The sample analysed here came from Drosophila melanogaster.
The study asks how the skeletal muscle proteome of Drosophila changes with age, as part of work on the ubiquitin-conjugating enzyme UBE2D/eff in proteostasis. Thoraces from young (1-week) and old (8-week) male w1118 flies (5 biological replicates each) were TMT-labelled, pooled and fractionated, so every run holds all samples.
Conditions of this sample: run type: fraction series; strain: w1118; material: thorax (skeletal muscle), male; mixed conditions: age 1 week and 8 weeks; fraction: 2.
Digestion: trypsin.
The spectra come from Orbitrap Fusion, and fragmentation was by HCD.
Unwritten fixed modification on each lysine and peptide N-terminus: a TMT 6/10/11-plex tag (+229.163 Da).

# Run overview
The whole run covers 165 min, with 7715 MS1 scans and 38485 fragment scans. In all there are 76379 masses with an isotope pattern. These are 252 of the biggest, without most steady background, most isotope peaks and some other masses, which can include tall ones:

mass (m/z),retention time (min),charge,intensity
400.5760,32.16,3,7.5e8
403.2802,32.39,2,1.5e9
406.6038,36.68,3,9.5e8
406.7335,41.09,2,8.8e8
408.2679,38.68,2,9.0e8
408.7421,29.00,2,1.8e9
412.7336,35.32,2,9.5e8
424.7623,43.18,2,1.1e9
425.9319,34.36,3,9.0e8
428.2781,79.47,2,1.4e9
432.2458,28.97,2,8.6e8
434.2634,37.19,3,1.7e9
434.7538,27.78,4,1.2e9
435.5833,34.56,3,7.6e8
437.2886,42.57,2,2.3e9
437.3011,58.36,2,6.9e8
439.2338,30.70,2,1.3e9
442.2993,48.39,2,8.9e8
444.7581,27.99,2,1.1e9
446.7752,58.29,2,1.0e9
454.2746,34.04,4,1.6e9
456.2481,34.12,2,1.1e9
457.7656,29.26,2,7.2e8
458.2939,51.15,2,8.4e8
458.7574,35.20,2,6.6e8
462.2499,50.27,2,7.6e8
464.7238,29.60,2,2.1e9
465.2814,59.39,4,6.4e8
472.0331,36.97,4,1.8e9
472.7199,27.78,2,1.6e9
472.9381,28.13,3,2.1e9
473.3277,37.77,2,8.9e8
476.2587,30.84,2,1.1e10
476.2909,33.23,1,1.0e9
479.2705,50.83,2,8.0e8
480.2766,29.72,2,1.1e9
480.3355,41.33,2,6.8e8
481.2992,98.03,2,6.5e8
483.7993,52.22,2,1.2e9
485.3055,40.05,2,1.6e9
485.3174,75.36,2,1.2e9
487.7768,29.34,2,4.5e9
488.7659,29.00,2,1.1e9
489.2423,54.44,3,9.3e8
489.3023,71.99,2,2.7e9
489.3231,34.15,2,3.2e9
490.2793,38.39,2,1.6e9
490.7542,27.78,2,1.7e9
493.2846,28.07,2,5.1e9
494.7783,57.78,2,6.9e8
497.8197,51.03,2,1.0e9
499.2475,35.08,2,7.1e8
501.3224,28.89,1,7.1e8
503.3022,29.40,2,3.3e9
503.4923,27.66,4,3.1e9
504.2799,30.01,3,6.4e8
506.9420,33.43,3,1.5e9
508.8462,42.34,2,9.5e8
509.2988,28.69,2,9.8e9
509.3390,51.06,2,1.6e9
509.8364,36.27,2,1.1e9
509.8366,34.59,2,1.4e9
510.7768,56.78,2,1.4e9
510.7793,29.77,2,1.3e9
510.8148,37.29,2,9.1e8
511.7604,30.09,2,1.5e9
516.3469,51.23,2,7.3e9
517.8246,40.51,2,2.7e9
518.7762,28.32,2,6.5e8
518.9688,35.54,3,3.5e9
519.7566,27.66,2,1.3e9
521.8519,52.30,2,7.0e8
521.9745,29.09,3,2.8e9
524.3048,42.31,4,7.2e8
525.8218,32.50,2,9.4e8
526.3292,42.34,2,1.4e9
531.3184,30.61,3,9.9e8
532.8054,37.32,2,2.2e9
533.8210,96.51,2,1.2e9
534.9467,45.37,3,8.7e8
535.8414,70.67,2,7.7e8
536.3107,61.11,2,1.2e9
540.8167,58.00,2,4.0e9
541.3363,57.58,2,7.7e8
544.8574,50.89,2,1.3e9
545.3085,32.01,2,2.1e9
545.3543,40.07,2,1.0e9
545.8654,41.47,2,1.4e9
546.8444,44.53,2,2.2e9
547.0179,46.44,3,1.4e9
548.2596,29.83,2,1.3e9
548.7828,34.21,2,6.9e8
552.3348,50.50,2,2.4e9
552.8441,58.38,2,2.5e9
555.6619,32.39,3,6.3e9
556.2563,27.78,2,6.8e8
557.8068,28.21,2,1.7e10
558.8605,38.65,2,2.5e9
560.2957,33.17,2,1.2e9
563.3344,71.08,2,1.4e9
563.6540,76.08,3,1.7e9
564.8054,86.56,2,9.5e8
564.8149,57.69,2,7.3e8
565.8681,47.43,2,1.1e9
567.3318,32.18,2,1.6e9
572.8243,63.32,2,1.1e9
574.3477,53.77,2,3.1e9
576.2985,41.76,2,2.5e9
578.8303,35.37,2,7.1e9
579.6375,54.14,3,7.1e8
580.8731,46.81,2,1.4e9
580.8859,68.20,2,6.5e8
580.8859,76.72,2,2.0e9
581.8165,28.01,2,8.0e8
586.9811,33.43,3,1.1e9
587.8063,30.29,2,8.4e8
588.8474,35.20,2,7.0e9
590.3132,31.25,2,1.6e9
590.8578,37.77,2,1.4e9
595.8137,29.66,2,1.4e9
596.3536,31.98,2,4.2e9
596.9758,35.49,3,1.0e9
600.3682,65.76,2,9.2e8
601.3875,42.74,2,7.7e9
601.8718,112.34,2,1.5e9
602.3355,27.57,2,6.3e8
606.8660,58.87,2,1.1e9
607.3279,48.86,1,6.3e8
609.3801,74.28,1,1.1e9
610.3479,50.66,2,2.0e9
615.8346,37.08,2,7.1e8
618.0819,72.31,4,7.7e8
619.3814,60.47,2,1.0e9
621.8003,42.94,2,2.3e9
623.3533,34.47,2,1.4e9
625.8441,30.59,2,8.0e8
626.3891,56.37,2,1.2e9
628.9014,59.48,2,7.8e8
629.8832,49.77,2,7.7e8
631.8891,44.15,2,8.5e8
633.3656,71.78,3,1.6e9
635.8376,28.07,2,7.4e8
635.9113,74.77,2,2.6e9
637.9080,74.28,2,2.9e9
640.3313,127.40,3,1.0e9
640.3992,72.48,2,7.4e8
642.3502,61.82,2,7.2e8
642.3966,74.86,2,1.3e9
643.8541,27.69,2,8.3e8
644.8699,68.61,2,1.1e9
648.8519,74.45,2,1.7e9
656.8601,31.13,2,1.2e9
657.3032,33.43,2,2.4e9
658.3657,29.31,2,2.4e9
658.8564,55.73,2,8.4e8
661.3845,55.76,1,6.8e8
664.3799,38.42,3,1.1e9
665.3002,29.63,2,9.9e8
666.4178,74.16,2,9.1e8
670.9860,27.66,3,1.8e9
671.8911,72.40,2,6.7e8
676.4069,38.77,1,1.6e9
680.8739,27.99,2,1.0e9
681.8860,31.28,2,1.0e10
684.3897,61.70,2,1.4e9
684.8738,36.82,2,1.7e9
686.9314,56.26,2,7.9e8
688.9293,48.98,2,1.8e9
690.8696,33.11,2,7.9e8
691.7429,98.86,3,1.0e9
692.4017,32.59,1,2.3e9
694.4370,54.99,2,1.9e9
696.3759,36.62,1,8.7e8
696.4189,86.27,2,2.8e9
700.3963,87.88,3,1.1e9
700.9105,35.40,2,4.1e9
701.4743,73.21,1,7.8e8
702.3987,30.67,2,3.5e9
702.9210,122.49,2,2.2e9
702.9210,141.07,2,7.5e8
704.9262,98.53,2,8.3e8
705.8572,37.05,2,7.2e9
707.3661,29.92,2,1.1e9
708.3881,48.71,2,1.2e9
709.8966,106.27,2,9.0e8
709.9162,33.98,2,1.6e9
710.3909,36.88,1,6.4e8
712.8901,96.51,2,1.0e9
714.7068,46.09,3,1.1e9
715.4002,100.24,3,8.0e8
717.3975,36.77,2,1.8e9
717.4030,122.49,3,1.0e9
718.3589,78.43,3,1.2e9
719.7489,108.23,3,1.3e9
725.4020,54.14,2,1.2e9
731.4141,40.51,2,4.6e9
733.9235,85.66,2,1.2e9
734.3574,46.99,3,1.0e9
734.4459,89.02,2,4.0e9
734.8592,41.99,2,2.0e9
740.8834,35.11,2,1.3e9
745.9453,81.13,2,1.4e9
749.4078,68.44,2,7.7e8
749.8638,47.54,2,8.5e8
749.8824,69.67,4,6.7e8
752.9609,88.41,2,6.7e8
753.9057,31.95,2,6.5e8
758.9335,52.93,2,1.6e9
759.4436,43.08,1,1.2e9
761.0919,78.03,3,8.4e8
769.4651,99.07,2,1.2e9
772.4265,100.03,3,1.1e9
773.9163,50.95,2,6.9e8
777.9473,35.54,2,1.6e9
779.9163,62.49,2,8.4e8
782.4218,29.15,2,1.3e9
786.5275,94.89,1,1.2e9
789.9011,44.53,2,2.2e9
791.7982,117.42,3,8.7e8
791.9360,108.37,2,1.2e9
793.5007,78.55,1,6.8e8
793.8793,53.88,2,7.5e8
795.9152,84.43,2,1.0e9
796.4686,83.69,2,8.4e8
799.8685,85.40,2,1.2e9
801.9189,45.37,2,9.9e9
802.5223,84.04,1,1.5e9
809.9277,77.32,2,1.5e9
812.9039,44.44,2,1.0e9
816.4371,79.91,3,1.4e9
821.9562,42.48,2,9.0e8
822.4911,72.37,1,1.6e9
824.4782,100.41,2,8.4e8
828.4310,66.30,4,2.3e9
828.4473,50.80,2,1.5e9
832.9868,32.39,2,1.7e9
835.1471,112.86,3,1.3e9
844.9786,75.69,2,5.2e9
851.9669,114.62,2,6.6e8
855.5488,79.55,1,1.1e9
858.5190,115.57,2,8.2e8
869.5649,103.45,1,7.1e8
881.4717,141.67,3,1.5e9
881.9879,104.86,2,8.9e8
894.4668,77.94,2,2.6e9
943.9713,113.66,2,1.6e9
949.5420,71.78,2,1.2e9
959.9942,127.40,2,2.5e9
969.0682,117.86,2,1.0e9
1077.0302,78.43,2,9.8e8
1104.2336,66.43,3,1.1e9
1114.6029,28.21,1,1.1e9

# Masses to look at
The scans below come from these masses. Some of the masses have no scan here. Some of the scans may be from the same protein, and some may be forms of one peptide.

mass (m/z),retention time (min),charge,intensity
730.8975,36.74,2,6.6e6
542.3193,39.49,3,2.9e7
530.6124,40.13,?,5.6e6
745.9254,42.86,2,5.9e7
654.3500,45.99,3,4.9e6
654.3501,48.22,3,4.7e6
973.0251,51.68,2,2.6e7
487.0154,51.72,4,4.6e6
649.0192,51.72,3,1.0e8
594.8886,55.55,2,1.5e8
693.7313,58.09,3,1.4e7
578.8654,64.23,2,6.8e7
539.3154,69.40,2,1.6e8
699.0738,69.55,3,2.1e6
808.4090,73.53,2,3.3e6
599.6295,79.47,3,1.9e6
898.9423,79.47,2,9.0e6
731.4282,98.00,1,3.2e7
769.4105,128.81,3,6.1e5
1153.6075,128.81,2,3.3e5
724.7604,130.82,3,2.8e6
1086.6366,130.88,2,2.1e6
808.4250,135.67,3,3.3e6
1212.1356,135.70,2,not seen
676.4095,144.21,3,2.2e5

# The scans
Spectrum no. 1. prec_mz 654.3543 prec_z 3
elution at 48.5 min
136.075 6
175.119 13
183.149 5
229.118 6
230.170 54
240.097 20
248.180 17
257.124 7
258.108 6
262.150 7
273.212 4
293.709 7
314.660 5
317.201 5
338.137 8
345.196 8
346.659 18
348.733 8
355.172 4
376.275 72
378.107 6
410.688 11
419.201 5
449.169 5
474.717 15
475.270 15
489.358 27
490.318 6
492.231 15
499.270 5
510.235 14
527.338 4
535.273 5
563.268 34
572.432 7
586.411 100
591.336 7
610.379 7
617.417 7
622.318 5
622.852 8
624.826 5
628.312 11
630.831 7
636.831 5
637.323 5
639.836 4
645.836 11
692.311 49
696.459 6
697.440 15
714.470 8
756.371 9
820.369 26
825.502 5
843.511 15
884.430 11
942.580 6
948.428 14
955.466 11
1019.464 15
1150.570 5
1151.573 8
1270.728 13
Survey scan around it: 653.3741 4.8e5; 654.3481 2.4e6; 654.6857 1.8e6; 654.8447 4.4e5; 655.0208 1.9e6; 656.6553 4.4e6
Peak assignments: y3 (586.411), y1 (376.275), whole tag (230.170), b4 (692.311), b3 (563.268), y2 (489.358), b5 (820.369), internal EQ-H2O (240.097), b7 (1019.464), y5 (843.511), y4-NH3 (697.440), b2 (492.231), b6 (948.428), b7-CH4SO (955.466), b4-CH4SO (628.312), b6-CH4SO (884.430), b5-CH4SO (756.371), b1 (345.196), y4 (714.470), y3 2+ (293.709), internal QQ (257.124), y6 (942.580), internal EQ (258.108), internal VE (229.118), y4-H2O (696.459), a1 (317.201), a3 (535.273), b3-CH4SO (499.270), y5-H2O (825.502)
Peptide: DM[+15.9949]AEQQAVEQPLK
ID confidence: near certain
Source protein: Glutamate synthase [NADH] (Glts, M9NFH8)

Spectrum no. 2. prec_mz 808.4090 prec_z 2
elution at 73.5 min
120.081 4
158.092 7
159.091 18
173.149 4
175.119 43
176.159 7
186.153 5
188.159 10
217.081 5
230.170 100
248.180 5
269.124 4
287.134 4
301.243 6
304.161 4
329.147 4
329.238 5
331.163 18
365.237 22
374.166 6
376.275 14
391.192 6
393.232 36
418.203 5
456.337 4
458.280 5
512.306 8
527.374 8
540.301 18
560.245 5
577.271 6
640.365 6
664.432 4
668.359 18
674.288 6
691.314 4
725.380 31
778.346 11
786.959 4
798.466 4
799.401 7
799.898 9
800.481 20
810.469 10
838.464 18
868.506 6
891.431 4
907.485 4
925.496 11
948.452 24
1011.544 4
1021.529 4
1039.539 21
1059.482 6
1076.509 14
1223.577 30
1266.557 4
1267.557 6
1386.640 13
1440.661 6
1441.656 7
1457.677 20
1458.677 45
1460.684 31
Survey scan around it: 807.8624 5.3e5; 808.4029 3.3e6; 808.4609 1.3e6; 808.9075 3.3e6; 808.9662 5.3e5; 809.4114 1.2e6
Peak assignments: whole tag (230.170), y1 (175.119), b1 (393.232), b4 (725.380), y10 (1223.577), y8 (948.452), a1 (365.237), b7 (1039.539), immonium W (159.091), b5 (838.464), b2 (540.301), b3 (668.359), y9 (1076.509), b6 (925.496), y6 (778.346), a5 (810.469), p-NH3 2+ (799.898), a2 (512.306), y1-NH3 (158.092), p-H2O 2+ (799.401), y3-NH3 (374.166), y4 (577.271), a3 (640.365), y9-NH3 (1059.482), y3 (391.192), y5-NH3 (674.288), internal SE (217.081), y4-NH3 (560.245), y5 (691.314), b6-H2O (907.485), y2-NH3 (287.134), immonium F (120.081), y2 (304.161), y7 (891.431), b7-H2O (1021.529), a7 (1011.544)
Peptide: YFQGISNWSER
ID confidence: near certain
Source protein: Chascon, isoform D (chas, X2JE77)

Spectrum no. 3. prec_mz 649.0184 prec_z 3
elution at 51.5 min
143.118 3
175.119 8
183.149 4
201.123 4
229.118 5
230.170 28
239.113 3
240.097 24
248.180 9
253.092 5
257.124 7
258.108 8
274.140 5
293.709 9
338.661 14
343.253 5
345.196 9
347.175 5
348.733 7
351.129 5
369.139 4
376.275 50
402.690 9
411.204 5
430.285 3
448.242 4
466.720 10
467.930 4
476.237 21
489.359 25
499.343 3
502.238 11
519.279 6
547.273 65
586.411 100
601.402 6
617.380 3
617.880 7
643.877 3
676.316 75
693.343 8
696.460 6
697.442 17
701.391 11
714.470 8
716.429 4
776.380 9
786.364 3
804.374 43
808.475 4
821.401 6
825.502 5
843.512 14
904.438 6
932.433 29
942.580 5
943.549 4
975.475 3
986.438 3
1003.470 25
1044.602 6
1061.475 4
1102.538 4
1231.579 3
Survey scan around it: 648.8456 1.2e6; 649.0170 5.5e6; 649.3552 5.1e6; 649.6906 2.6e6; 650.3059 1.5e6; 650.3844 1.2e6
Against scan 1, the neutral mass is about 16.01 Da lighter. Recurring here: scan 1's b1, y1, y2, y3, y3 2+, y4, y5 and y6. Moved by the same mass: scan 1's b3 to 547.273, b4 to 676.316, b5 to 804.374, b6 to 932.433, b7 to 1003.470.
Peak assignments: y3 (586.411), b4 (676.316), b3 (547.273), y1 (376.275), b5 (804.374), b6 (932.433), whole tag (230.170), y2 (489.359), b7 (1003.470), internal EQ-H2O (240.097), b2 (476.237), y4-NH3 (697.442), y5 (843.512), b1 (345.196), a5 (776.380), y3 2+ (293.709), internal EQ (258.108), y4 (714.470), internal QQ (257.124), a6 (904.438), a3 (519.279), y4-H2O (696.460), y6 (942.580), y5-H2O (825.502), internal VE (229.118), b8 (1102.538), internal VE-CO (201.123), a2 (448.242), b7-NH3 (986.438), a7 (975.475), b5-H2O (786.364), b9 (1231.579)
Peptide: DMAEQQAVEQPLK
ID confidence: near certain
Source protein: Glutamate synthase [NADH] (Glts, M9NFH8)

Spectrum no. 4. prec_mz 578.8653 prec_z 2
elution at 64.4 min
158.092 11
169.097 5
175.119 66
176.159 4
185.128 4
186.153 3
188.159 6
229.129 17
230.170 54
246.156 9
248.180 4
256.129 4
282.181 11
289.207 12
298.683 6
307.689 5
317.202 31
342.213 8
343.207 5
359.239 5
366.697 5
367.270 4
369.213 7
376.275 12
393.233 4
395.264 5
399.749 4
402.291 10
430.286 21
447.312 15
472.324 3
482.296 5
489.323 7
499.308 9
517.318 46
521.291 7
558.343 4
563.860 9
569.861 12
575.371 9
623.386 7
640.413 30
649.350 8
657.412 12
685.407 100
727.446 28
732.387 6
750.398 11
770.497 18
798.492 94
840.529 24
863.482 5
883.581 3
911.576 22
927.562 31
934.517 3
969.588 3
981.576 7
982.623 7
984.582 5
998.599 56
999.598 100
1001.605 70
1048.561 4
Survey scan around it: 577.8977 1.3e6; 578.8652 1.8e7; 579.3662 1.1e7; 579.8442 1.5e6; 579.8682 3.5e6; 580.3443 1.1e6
Peak assignments: b5 (685.407), b6 (798.492), y1 (175.119), whole tag (230.170), b3 (517.318), b1 (317.202), y6 (640.413), y7 (727.446), y8 (840.529), b7 (911.576), b2 (430.286), a6 (770.497), y2-NH3 (229.129), p-H2O 2+ (569.861), a5 (657.412), a1 (289.207), internal PAL (282.181), y1-NH3 (158.092), a2 (402.291), b3-H2O (499.308), y2 (246.156), y3-NH3 (342.213), internal LSPA (369.213), a3 (489.323), y6-NH3 (623.386), internal PA (169.097), internal PALI (395.264), y3 (359.239), internal SPA (256.129), internal AL (185.128), y4 (472.324), a7 (883.581)
Peptide: SLSPALIAR
ID confidence: near certain
Source protein: Cullin-associated NEDD8-dissociated protein 1 (Cand1, Q9VKY2)

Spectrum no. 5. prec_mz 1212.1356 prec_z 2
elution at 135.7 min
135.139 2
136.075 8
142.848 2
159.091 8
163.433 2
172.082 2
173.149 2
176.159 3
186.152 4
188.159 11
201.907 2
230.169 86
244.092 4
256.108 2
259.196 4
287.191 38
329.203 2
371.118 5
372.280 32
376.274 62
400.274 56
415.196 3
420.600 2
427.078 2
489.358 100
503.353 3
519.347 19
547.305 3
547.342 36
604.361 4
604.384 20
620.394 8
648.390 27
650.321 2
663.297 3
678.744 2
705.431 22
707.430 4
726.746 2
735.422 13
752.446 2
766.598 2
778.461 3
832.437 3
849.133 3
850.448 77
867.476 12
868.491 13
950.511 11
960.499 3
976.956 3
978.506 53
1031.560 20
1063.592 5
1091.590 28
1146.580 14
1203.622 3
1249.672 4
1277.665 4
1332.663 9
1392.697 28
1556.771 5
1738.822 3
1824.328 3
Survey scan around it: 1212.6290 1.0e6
Peak assignments: y2 (489.358), whole tag (230.169), b6 (850.448), y1 (376.274), b2 (400.274), b7 (978.506), b1 (287.191), b3 (547.342), a2 (372.280), b10 (1392.697), b8 (1091.590), b4 (648.390), y4 (705.431), y3 (604.384), y6 (1031.560), a3 (519.347), y7 (1146.580), y5 (868.491), b5 (735.422), a7 (950.511), y8 (1332.663), a4 (620.394), immonium Y (136.075), immonium W (159.091), y10-NH3 (1556.771), a8 (1063.592), a5 (707.430), b9 (1277.665), a9 (1249.672), a1 (259.196), internal DQ (244.092), p-NH3 2+ (1203.622), b7-H2O (960.499), b6-H2O (832.437), internal LWD (415.196)
Peptide: GLFTSDQLWDYYTDLK
ID confidence: very likely
Source protein: Glutamate synthase [NADH] (Glts, M9NFH8)

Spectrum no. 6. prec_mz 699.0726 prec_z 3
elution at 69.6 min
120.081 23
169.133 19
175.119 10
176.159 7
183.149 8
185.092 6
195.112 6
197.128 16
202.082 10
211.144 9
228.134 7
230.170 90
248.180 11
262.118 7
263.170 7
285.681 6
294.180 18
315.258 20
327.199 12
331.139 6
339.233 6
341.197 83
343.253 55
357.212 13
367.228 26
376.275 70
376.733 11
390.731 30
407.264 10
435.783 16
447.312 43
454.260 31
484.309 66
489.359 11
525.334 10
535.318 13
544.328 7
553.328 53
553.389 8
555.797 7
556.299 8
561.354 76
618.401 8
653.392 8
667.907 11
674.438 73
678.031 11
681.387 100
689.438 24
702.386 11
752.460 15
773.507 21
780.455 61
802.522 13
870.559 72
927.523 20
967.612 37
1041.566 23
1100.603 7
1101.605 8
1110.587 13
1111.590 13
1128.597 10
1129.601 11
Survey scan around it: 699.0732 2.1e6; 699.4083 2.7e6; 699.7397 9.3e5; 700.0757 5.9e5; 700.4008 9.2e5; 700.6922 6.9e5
Peak assignments: b4 (681.387), whole tag (230.170), b4 2+ (341.197), y3 (561.354), y4 (674.438), y6 (870.559), y1 (376.275), y7 2+ (484.309), b5 (780.455), b3 (553.328), y2 (447.312), y7 (967.612), b2 (454.260), b5 2+ (390.731), b1 (367.228), b7 (1041.566), immonium F (120.081), y5 (773.507), b6 (927.523), internal PV-CO (169.133), internal PPV (294.180), y6 2+ (435.783), internal PV (197.128), a5 (752.460), b8-H2O isotope (1111.590), b3-H2O (535.318), b8-H2O (1110.587), internal VQV (327.199), b11-H2O 2+ (702.386), b8 isotope (1129.601), internal NS (202.082), a3 (525.334), b8 (1128.597), internal PPVL (407.264), b8-H2O 2+ isotope (556.299), a4 (653.392), a8 isotope (1101.605), internal FN (262.118), a8 (1100.603), b8-H2O 2+ (555.797), internal VQ (228.134), y3-NH3 (544.328), internal PP (195.112), internal SP (185.092), a1 (339.233)
Peptide: HSVQVFNSPPVLNAK
ID confidence: near certain
Source protein: N-alpha-acetyltransferase 35, NatC auxiliary subunit homolog (Naa35, Q9W1A2)

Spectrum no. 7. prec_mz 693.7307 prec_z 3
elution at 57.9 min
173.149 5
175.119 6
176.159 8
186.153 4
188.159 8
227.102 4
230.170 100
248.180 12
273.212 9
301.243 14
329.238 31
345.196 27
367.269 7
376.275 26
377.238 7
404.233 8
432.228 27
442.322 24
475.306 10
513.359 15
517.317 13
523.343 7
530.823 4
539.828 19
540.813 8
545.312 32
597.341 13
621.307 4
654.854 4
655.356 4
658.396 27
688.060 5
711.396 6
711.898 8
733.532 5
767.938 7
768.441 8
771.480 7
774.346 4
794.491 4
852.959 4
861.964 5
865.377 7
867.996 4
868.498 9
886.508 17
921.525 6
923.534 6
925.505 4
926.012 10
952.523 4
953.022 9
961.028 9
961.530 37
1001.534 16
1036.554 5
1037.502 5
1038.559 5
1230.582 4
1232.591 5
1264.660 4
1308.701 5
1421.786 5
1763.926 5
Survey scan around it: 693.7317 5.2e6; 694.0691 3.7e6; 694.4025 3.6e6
Peak assignments: whole tag (230.170), b3 (545.312), b2 (432.228), b1 (345.196), b4 (658.396), y1 (376.275), y5 2+ (539.828), b6 (886.508), b7 (1001.534), y6 2+ (597.341), a3 (517.317), y4 2+ (475.306), b6-H2O (868.498), y9 2+ isotope (768.441), y8 2+ isotope (711.898), a2 (404.233), y2 2+ (367.269), b5 (771.480), y9 2+ (767.938), y8 2+ (711.396), y7 (1308.701), p-NH3 3+ (688.060), y8 (1421.786), y2 (733.532), y7 2+ isotope (655.356), y7 2+ (654.854), y11 2+ (867.996), y5-H2O 2+ (530.823)
Peptide: DSIILDDESEKK
ID confidence: near certain
Source protein: Cullin-associated NEDD8-dissociated protein 1 (Cand1, Q9VKY2)

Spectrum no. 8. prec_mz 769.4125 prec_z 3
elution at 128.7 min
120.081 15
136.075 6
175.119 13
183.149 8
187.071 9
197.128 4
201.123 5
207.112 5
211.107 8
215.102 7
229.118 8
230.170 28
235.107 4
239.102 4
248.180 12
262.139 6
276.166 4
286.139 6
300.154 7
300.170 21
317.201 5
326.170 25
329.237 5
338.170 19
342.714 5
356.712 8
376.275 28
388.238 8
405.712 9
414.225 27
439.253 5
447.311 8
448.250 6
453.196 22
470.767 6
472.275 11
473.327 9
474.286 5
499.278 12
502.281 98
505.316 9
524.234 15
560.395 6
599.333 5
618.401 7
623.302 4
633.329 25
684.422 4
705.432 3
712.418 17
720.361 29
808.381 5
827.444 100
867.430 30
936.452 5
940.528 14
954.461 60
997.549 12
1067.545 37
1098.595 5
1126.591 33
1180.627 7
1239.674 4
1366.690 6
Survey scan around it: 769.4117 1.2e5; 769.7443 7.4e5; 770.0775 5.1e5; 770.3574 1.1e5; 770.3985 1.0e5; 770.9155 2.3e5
Peak assignments: b6 (827.444), b3 (502.281), y9 (954.461), y10 (1067.545), b9 (1126.591), y8 (867.430), y7 (720.361), whole tag (230.170), y6 (633.329), internal PLD (326.170), b5 (712.418), immonium F (120.081), b7 (940.528), y1 (175.119), b8 (997.549), internal GE (187.071), internal LD (229.118), b2 (388.238), y11 (1180.627), internal LGE (300.154), internal DLG (286.139), y13 (1366.690), y4 (448.250), b4 (599.333), internal PLDL (439.253), a9 (1098.595), internal LS (201.123), b1 (317.201), internal SF-CO (207.112), a3 (474.286), y9-H2O (936.452), internal SF (235.107), a5 (684.422), b10 (1239.674), y2 (276.166)
Peptide: SANPLDLGEILSFSGQTATR
ID confidence: near certain
Source protein: GRIP and coiled-coil domain containing 88 kDa (GCC88, Q9VGR1)

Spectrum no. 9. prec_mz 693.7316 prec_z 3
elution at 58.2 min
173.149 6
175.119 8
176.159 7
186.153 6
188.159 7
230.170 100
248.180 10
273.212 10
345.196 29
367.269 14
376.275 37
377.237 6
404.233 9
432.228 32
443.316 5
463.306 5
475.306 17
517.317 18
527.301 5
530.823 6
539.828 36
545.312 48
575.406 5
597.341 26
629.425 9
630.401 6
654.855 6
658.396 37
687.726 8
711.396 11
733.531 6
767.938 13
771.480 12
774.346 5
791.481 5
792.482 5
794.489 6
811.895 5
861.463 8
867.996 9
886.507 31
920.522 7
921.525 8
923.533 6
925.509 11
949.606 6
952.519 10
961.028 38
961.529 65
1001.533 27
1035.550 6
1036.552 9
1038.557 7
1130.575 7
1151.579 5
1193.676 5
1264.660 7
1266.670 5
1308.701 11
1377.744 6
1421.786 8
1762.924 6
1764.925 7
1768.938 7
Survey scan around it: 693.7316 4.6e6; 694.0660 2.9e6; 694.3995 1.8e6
Same precursor as scan 7 and at about the same time. Shared peaks include scan 7's y5 2+, y6 2+, y7, y7 2+, y8, y8 2+, y9 2+ and y11 2+.
Peak assignments: whole tag (230.170), b3 (545.312), y1 (376.275), b4 (658.396), y5 2+ (539.828), b2 (432.228), b6 (886.507), b1 (345.196), b7 (1001.533), y6 2+ (597.341), a3 (517.317), y4 2+ (475.306), y2 2+ (367.269), y9 2+ (767.938), b5 (771.480), y8 2+ (711.396), y7 (1308.701), y11 2+ (867.996), a2 (404.233), y8 (1421.786), p-H2O 3+ (687.726), b8 (1130.575), y4 (949.606), y5-H2O 2+ (530.823), y7 2+ (654.855), a4 (630.401), y2 (733.531), y6 (1193.676), b3-H2O (527.301)
Peptide: DSIILDDESEKK
ID confidence: near certain
Source protein: Cullin-associated NEDD8-dissociated protein 1 (Cand1, Q9VKY2)

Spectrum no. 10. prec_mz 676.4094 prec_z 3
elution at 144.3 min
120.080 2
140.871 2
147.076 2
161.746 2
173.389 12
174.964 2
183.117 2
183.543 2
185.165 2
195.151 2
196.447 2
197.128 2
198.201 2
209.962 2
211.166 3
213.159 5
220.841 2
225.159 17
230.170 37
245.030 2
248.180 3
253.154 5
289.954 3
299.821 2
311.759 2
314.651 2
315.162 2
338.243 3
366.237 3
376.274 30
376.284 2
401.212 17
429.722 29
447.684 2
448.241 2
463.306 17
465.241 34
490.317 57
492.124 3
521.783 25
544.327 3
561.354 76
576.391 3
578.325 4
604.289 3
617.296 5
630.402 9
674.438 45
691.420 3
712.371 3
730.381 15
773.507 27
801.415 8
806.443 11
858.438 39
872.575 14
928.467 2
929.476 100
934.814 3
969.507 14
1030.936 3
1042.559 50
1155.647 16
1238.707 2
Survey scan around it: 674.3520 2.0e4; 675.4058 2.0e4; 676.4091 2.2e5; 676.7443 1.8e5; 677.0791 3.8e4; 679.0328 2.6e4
Peak assignments: b7 (929.476), y3 (561.354), y2 (490.317), b8 (1042.559), y4 (674.438), b6 (858.438), whole tag (230.170), y1 (376.274), y5 (773.507), b9 (1155.647), b4 (730.381), y6 (872.575), b5 (801.415), internal LV (213.159), b3 (617.296), y3-NH3 (544.327), b4-H2O (712.371), internal LV-CO (185.165)
Peptide: EEELAGAILVVLANK
ID confidence: near certain
Source protein: ADP-ribosylation factor-like protein 1 (Arl1, P25160)

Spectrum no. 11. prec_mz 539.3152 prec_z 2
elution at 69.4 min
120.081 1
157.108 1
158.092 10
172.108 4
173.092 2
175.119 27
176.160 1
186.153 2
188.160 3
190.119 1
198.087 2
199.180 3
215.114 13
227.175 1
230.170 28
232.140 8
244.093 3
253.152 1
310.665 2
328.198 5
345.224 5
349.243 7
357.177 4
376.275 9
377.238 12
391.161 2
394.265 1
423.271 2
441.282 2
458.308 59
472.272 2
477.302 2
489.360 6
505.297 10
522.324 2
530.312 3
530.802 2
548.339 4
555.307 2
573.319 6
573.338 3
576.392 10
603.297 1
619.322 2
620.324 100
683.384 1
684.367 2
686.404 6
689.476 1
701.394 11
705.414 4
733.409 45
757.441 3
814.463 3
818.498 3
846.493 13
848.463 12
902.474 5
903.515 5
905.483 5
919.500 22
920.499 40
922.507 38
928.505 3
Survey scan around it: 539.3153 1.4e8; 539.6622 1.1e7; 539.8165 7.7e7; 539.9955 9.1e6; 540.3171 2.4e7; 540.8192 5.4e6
Peak assignments: b3 (620.324), y4 (458.308), b4 (733.409), whole tag (230.170), y1 (175.119), y2-NH3 (215.114), b5 (846.493), b1 (377.238), y6 (701.394), y1-NH3 (158.092), b2 (505.297), y2 (232.140), a1 (349.243), b6 (903.515), y3-NH3 (328.198), y3 (345.224), a4 (705.414), internal QDL (357.177), internal QD (244.093), p-H2O 2+ (530.312), y5 (573.338), internal LI-CO (199.180), a5 (818.498), y6-NH3 (684.367), a2 (477.302), p-NH3 2+ (530.802), y4-NH3 (441.282), y6-H2O (683.384), b3-NH3 (603.297), internal LI (227.175), immonium F (120.081), y1-H2O (157.108)
Peptide: FQDLIGR
ID confidence: near certain
Source protein: Glutamate synthase [NADH] (Glts, M9NFH8)
Probable second peptide in the scan: NAGTLAGNLSIK [z=3] - y1 (376.275), b3 (472.272), y2 (489.360), b4 (573.319), y3 (576.392), b5 (686.404), y4 (689.476), b6 (757.441), b7 (814.463), b8 (928.505)

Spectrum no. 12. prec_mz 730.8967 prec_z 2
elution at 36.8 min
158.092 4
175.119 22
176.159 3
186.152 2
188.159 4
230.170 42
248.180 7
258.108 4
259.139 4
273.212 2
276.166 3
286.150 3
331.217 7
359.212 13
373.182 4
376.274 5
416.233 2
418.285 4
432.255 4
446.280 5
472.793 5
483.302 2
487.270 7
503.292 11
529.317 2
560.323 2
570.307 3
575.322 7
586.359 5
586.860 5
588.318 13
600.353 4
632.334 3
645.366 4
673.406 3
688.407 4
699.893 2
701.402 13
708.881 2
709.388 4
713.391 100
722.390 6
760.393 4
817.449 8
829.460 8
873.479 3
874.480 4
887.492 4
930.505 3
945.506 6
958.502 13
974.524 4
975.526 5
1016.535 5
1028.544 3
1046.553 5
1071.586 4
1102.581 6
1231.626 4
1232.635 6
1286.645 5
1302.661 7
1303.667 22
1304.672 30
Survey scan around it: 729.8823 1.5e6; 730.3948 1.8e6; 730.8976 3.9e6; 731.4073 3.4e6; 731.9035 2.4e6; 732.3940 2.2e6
Peak assignments: whole tag (230.170), y1 (175.119), b1 (359.212), b6 (958.502), b4 (701.402), b3 (588.318), y4 (503.292), b5 (829.460), a1 (331.217), b2 (487.270), y9 (1102.581), p-NH3 2+ (722.390), y8 isotope (975.526), y8 (974.524), y1-NH3 (158.092), y3-NH3 (373.182), b7 (1071.586), y6 (760.393), y2-NH3 (259.139), a4 (673.406), b3-H2O (570.307), a6 (930.505), y2 (276.166), y7 (873.479), y5 (632.334), a3 (560.323)
Peptide: EQTIQELNTR
ID confidence: near certain
Source protein: GRIP and coiled-coil domain containing 88 kDa (GCC88, Q9VGR1)

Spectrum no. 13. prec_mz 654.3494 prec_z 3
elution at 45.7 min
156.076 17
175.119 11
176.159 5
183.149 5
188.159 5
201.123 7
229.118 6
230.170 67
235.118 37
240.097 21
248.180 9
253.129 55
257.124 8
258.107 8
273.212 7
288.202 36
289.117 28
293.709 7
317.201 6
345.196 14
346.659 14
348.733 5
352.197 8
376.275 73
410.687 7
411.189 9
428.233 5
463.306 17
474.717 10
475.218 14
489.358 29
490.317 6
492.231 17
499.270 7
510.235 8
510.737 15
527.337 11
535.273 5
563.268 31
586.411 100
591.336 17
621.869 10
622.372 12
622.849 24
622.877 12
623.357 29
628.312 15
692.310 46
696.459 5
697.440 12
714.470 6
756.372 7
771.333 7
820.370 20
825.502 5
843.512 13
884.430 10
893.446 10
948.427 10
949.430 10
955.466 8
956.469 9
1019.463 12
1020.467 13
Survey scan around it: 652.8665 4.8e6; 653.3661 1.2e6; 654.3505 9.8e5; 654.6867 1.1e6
The same precursor as scan 1, but 3 min earlier. Shared peaks include that scan's b6, b7, y1, y2, y3, y3 2+, y4 and y5.
Peak assignments: y3 (586.411), y1 (376.275), whole tag (230.170), b4 (692.310), b3 (563.268), y2 (489.358), b5 (820.370), b2 (492.231), b4-CH4SO (628.312), b1 (345.196), b7 isotope (1020.467), y5 (843.512), b7 (1019.463), y4-NH3 (697.440), b6-CH4SO (884.430), b6 isotope (949.430), b6 (948.427), b7-CH4SO isotope (956.469), b7-CH4SO (955.466), b5-CH4SO (756.372), y3 2+ (293.709), b3-CH4SO (499.270), a1 (317.201), y4 (714.470), a3 (535.273), y4-H2O (696.459), b2-CH4SO (428.233), y5-H2O (825.502)
Peptide: DM[+15.9949]AEQQAVEQPLK
ID confidence: near certain
Source protein: Glutamate synthase [NADH] (Glts, M9NFH8)

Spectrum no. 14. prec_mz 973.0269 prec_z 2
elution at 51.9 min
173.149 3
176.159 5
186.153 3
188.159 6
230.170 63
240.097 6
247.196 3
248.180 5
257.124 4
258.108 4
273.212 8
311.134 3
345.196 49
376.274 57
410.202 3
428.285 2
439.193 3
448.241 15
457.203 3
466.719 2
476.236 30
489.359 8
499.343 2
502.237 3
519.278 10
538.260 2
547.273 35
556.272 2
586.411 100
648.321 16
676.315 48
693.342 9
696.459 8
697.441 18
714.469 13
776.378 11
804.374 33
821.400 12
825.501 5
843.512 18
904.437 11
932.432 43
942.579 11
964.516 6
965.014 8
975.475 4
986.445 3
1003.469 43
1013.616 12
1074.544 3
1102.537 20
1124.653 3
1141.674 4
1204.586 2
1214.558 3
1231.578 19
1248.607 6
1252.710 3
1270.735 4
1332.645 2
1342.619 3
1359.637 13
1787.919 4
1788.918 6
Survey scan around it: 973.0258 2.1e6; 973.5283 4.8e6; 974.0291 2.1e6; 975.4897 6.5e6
Same neutral mass as scan 3, at another charge and at about the same time. The peaks in common include scan 3's b8, b9, y1, y2, y3, y4, y5 and y6.
Peak assignments: y3 (586.411), whole tag (230.170), y1 (376.274), b1 (345.196), b4 (676.315), b6 (932.432), b7 (1003.469), b3 (547.273), b5 (804.374), b2 (476.236), b8 (1102.537), b9 (1231.578), y5 (843.512), y4-NH3 (697.441), a4 (648.321), a2 (448.241), y4 (714.469), b10 (1359.637), y7 (1013.616), a6 (904.437), y6 (942.579), a5 (776.378), a3 (519.278), y2 (489.359), y4-H2O (696.459), p-NH3 2+ isotope (965.014), p-NH3 2+ (964.516), internal EQ-H2O (240.097), y5-H2O (825.501), internal EQ (258.108), y8 (1141.674), a7 (975.475), internal QQ (257.124), a8 (1074.544), b10-NH3 (1342.619), b7-NH3 (986.445), b9-NH3 (1214.558), y8-NH3 (1124.653), internal AEQQ (457.203), y9-NH3 (1252.710)
Peptide: DMAEQQAVEQPLK
ID confidence: near certain
Source protein: Glutamate synthase [NADH] (Glts, M9NFH8)

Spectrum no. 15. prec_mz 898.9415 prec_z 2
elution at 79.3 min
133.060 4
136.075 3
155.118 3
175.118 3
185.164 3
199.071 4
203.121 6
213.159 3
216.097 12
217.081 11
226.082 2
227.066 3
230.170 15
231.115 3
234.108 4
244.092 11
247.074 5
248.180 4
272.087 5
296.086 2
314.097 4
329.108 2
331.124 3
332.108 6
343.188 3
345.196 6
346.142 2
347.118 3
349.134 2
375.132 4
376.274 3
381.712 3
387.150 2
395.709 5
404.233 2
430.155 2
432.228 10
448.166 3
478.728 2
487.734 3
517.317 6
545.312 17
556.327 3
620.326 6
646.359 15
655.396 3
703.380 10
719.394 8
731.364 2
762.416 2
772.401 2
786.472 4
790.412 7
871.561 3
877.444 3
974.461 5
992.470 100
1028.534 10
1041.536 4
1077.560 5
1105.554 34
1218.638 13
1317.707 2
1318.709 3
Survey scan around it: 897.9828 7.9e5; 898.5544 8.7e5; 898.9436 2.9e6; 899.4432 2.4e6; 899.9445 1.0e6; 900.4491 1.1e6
Peak assignments: b8 (992.470), b9 (1105.554), b3 (545.312), whole tag (230.170), b4 (646.359), b10 (1218.638), y2-H2O (216.097), internal DQ (244.092), y2-NH3 (217.081), b5 (703.380), b2 (432.228), b6 (790.412), a3 (517.317), b1 (345.196), y3-NH3 (332.108), internal VM-CO (203.121), b8-H2O (974.461), internal MD (247.074), a9 (1077.560), y2 (234.108), internal MDQ (375.132), internal VM (231.115), b7 (877.444), b11 isotope (1318.709), internal IV (213.159), y3-H2O (331.124), internal IV-CO (185.164), internal GSSD (347.118), internal VMD (346.142), a6 (762.416), b6-H2O (772.401), b11 (1317.707), a2 (404.233), y3 (349.134)
Peptide: DSITGSSDIIVMDQS
ID confidence: near certain
Source protein: Cullin-associated NEDD8-dissociated protein 1 (Cand1, Q9VKY2)

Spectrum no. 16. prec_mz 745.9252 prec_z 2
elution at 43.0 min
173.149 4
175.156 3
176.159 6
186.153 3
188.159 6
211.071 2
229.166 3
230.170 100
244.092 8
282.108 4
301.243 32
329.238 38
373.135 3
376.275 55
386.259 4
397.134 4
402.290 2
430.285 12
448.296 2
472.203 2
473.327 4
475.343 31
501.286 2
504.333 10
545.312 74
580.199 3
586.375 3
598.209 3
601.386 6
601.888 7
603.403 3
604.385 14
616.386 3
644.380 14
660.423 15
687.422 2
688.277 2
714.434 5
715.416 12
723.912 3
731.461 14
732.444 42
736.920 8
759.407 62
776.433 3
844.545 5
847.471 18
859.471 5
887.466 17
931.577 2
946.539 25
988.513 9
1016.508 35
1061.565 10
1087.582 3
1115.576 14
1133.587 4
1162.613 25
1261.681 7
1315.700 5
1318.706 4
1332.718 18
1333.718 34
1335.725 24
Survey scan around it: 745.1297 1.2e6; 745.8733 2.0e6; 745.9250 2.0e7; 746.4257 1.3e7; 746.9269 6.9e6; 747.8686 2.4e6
Peak assignments: whole tag (230.170), b3 (545.312), b5 (759.407), y1 (376.275), y4 (732.444), b1 (329.238), b7 (1016.508), a1 (301.243), y2 (475.343), y8 (1162.613), y6 (946.539), y5 (847.471), b6 (887.466), b4 (644.380), y3 (604.385), b8 (1115.576), b2 (430.285), y4-NH3 (715.416), y7 (1061.565), a7 (988.513), p-H2O 2+ (736.920), internal DQ (244.092), y4-H2O (714.434), a6 (859.471), a4 (616.386), y3-H2O (586.375), internal DQE (373.135), a8 (1087.582), a2 (402.290), internal VDQE (472.203)
Peptide: VTDVDQEVK
ID confidence: near certain
Source protein: Cullin-associated NEDD8-dissociated protein 1 (Cand1, Q9VKY2)

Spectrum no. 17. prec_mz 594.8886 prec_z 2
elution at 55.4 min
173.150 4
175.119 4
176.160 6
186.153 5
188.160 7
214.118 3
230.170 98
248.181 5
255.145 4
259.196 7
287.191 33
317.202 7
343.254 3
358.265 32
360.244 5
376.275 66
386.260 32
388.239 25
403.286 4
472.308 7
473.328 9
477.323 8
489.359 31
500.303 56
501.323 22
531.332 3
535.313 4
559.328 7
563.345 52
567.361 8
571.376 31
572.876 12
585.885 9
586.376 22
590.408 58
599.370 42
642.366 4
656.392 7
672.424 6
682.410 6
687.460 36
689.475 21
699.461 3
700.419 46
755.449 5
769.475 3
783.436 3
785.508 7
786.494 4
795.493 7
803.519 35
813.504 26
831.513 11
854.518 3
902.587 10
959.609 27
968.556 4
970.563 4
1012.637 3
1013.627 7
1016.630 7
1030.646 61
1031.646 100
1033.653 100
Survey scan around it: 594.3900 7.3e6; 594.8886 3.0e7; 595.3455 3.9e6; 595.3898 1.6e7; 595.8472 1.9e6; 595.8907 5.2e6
Peak assignments: whole tag (230.170), y1 (376.275), y3 (590.408), b3 (500.303), b5 (700.419), b4 (599.370), y5 (803.519), b1 (287.191), b2 (386.260), a2 (358.265), y2 (489.359), a4 (571.376), b6 (813.504), p-NH3 2+ (586.376), y4 (689.475), y6 (902.587), p-H2O 2+ (585.885), y5-H2O (785.508), b6-H2O (795.493), a1 (259.196), a3 (472.308), b5-H2O (682.410), a5 (672.424), y5-NH3 (786.494), internal VN (214.118)
Peptide: GVNVTLK
ID confidence: near certain
Source protein: Glutamate synthase [NADH] (Glts, M9NFH8)

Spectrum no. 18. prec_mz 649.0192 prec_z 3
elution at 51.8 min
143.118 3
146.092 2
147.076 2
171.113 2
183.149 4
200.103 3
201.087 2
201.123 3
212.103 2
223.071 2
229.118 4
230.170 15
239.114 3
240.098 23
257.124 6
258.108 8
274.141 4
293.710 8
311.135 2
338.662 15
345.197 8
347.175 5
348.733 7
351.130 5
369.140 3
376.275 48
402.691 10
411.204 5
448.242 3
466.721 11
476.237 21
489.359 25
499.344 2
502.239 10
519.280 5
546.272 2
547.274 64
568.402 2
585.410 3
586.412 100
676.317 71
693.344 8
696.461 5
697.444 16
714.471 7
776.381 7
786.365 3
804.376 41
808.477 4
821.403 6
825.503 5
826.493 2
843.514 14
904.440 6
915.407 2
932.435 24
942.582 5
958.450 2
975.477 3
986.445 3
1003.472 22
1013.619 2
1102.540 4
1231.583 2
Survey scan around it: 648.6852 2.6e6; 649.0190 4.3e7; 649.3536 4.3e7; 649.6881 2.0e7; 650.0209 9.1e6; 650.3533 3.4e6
Same precursor as scan 3 and at about the same time. Shared peaks include that scan's b9, y1, y2, y3, y3 2+, y4, y5 and y6.
Peak assignments: y3 (586.412), b4 (676.317), b3 (547.274), y1 (376.275), b5 (804.376), y2 (489.359), b6 (932.435), internal EQ-H2O (240.098), b7 (1003.472), b2 (476.237), y4-NH3 (697.444), whole tag (230.170), y5 (843.514), internal EQ (258.108), y3 2+ (293.710), b1 (345.197), a5 (776.381), y4 (714.471), internal QQ (257.124), a6 (904.440), a3 (519.280), y4-H2O (696.461), y5-H2O (825.503), y6 (942.582), internal VE (229.118), b8 (1102.540), internal AV-CO (143.118), a2 (448.242), internal VE-CO (201.123), b7-NH3 (986.445), b5-H2O (786.365), internal QA (200.103), a7 (975.477), internal AE (201.087), internal AV (171.113), b9 (1231.583), b6-NH3 (915.407), y3-H2O (568.402), y5-NH3 (826.493), y7 (1013.619)
Peptide: DMAEQQAVEQPLK
ID confidence: near certain
Source protein: Glutamate synthase [NADH] (Glts, M9NFH8)

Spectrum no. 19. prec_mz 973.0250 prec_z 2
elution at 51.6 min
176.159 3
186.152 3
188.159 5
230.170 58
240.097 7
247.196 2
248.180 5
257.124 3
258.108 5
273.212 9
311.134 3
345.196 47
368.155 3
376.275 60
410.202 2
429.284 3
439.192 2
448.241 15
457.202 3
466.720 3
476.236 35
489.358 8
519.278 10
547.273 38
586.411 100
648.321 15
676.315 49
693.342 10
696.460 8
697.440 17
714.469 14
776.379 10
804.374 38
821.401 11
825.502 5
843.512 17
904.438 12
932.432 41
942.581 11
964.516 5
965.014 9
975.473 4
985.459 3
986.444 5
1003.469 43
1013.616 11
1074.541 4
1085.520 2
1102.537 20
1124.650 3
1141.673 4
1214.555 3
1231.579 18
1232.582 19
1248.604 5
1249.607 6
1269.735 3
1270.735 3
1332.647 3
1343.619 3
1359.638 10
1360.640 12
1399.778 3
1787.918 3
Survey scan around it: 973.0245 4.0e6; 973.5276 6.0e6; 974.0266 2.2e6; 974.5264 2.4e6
The same neutral mass as scan 18, at another charge and at about the same time. Shared peaks include scan 18's b9, y1, y2, y3, y4, y5, y6 and y7.
Peak assignments: y3 (586.411), y1 (376.275), whole tag (230.170), b4 (676.315), b1 (345.196), b7 (1003.469), b6 (932.432), b3 (547.273), b5 (804.374), b2 (476.236), b8 (1102.537), b9 isotope (1232.582), b9 (1231.579), y5 (843.512), y4-NH3 (697.440), a2 (448.241), a4 (648.321), y4 (714.469), b10 isotope (1360.640), a6 (904.438), y7 (1013.616), y6 (942.581), a3 (519.278), b10 (1359.638), a5 (776.379), p-NH3 2+ isotope (965.014), y4-H2O (696.460), y2 (489.358), internal EQ-H2O (240.097), y5-H2O (825.502), b7-NH3 (986.444), p-NH3 2+ (964.516), internal EQ (258.108), a7 (975.473), y8 (1141.673), a8 (1074.541), y8-NH3 (1124.650), b9-NH3 (1214.555), y9 isotope (1270.735), internal QQ (257.124), y9 (1269.735), internal AEQQ (457.202), b7-H2O (985.459), b8-NH3 (1085.520)
Peptide: DMAEQQAVEQPLK
ID confidence: near certain
Source protein: Glutamate synthase [NADH] (Glts, M9NFH8)

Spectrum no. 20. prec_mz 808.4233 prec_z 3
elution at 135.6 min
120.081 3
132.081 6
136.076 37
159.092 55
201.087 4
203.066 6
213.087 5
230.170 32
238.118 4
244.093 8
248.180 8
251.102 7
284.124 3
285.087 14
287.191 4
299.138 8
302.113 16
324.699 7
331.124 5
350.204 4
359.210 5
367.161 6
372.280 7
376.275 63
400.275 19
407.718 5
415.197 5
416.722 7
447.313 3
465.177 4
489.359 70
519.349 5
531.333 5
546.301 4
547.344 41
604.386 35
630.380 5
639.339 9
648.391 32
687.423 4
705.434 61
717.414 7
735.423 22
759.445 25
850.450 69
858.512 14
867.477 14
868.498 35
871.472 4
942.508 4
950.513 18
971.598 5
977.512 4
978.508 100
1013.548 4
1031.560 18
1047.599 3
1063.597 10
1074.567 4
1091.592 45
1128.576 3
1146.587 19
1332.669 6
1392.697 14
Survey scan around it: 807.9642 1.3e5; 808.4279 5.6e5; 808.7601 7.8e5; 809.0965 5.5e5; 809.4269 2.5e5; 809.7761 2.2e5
Same neutral mass as scan 5, at another charge and at about the same time. Shared peaks include that scan's y1, y2, y3, y4, y5, y6, y7 and y8.
Peak assignments: b7 (978.508), y2 (489.359), b6 (850.450), y1 (376.275), y4 (705.434), immonium W (159.092), b8 (1091.592), b3 (547.344), immonium Y (136.076), y3 (604.386), y5 (868.498), b4 (648.391), whole tag (230.170), b5 (735.423), b2 (400.275), y7 (1146.587), y6 (1031.560), a7 (950.513), internal WD (302.113), b10 (1392.697), a8 (1063.597), internal DQ (244.093), a2 (372.280), b5-H2O (717.414), y8 (1332.669), internal SD (203.066), b4-H2O (630.380), internal SDQ (331.124), internal LWD (415.197), a3 (519.349), b8-NH3 (1074.567), y4-H2O (687.423), b1 (287.191), y6-H2O (1013.548), internal WDY (465.177), y7-H2O (1128.576), immonium F (120.081)
Peptide: GLFTSDQLWDYYTDLK
ID confidence: near certain
Source protein: Glutamate synthase [NADH] (Glts, M9NFH8)

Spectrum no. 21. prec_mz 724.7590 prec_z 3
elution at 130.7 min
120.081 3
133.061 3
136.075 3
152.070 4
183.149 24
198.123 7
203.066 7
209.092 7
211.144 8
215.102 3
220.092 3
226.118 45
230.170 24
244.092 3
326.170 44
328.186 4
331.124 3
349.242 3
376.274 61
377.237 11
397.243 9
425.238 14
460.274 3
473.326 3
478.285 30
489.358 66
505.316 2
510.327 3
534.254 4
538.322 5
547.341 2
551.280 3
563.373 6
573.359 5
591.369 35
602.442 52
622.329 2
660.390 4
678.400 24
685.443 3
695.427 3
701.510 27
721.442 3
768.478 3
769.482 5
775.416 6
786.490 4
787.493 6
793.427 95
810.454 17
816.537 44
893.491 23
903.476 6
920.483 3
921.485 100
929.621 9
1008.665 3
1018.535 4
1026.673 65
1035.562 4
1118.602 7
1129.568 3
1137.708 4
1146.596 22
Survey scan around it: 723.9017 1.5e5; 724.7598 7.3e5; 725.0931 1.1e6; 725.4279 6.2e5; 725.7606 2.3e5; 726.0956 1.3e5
Peak assignments: b6 (921.485), b5 (793.427), y2 (489.358), y7 (1026.673), y1 (376.274), y3 (602.442), internal QP (226.118), y5 (816.537), internal PID (326.170), b3 (591.369), b2 (478.285), y4 (701.510), internal PI-CO (183.149), b4 (678.400), whole tag (230.170), a6 (893.491), b8 (1146.596), internal PIDV (425.238), b1 (377.237), y6 (929.621), internal PI (211.144), internal QP-CO (198.123), a8 (1118.602), internal SD (203.066), b5-H2O (775.416), a3 (563.373), b6-H2O (903.476), internal PIDVL (538.322), b3-H2O (573.359), b4-H2O (660.390), internal IDV (328.186), b7 (1018.535), y8-NH3 (1137.708), internal DQ (244.092), a1 (349.242), b2-H2O (460.274), internal PQPID (551.280), immonium F (120.081), internal SDQ (331.124), y7-H2O (1008.665), b8-NH3 (1129.568), internal DV (215.102)
Peptide: FTISDQPQPIDVLLK
ID confidence: near certain
Source protein: Cullin-associated NEDD8-dissociated protein 1 (Cand1, Q9VKY2)

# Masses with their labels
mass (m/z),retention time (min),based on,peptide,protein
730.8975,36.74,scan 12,EQTIQELNTR,GCC88
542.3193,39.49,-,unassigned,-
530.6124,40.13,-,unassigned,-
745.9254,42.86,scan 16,VTDVDQEVK,Cand1
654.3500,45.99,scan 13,DM[+15.9949]AEQQAVEQPLK,Glts
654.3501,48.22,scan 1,DM[+15.9949]AEQQAVEQPLK,Glts
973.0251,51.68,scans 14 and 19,DMAEQQAVEQPLK,Glts
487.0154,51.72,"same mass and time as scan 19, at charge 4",DMAEQQAVEQPLK,Glts
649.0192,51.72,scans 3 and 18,DMAEQQAVEQPLK,Glts
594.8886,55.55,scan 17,GVNVTLK,Glts
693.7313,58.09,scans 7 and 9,DSIILDDESEKK,Cand1
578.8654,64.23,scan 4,SLSPALIAR,Cand1
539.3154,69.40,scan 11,FQDLIGR,Glts
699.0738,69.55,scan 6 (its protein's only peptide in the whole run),HSVQVFNSPPVLNAK,Naa35 (rests on one peptide)
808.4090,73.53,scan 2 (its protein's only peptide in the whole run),YFQGISNWSER,chas (rests on one peptide)
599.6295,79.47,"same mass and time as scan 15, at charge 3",DSITGSSDIIVMDQS,Cand1
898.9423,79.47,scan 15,DSITGSSDIIVMDQS,Cand1
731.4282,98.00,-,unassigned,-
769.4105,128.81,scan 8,SANPLDLGEILSFSGQTATR,GCC88
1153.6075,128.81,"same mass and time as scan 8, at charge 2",SANPLDLGEILSFSGQTATR,GCC88
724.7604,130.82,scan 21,FTISDQPQPIDVLLK,Cand1
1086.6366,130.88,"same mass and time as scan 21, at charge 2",FTISDQPQPIDVLLK,Cand1
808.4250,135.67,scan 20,GLFTSDQLWDYYTDLK,Glts
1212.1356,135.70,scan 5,GLFTSDQLWDYYTDLK,Glts
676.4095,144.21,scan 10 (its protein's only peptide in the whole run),EEELAGAILVVLANK,Arl1 (rests on one peptide)

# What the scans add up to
- Scans 1, 3, 5, 11, 13, 14, 17, 18, 19 and 20: 4 peptides of Glutamate synthase [NADH] (Glts, M9NFH8). These scans cover residues 265-280, 1259-1265, 1389-1395 and 1574-1586 of its 2115 residues.
- Scans 4, 7, 9, 15, 16 and 21: 5 peptides of Cullin-associated NEDD8-dissociated protein 1 (Cand1, Q9VKY2). These scans cover residues 38-49, 370-378, 577-585, 1007-1021 and 1234-1248 of its 1248 residues.
- Scans 8 and 12: 2 peptides of GRIP and coiled-coil domain containing 88 kDa (GCC88, Q9VGR1). These scans cover residues 136-145 and 379-398 of its 695 residues.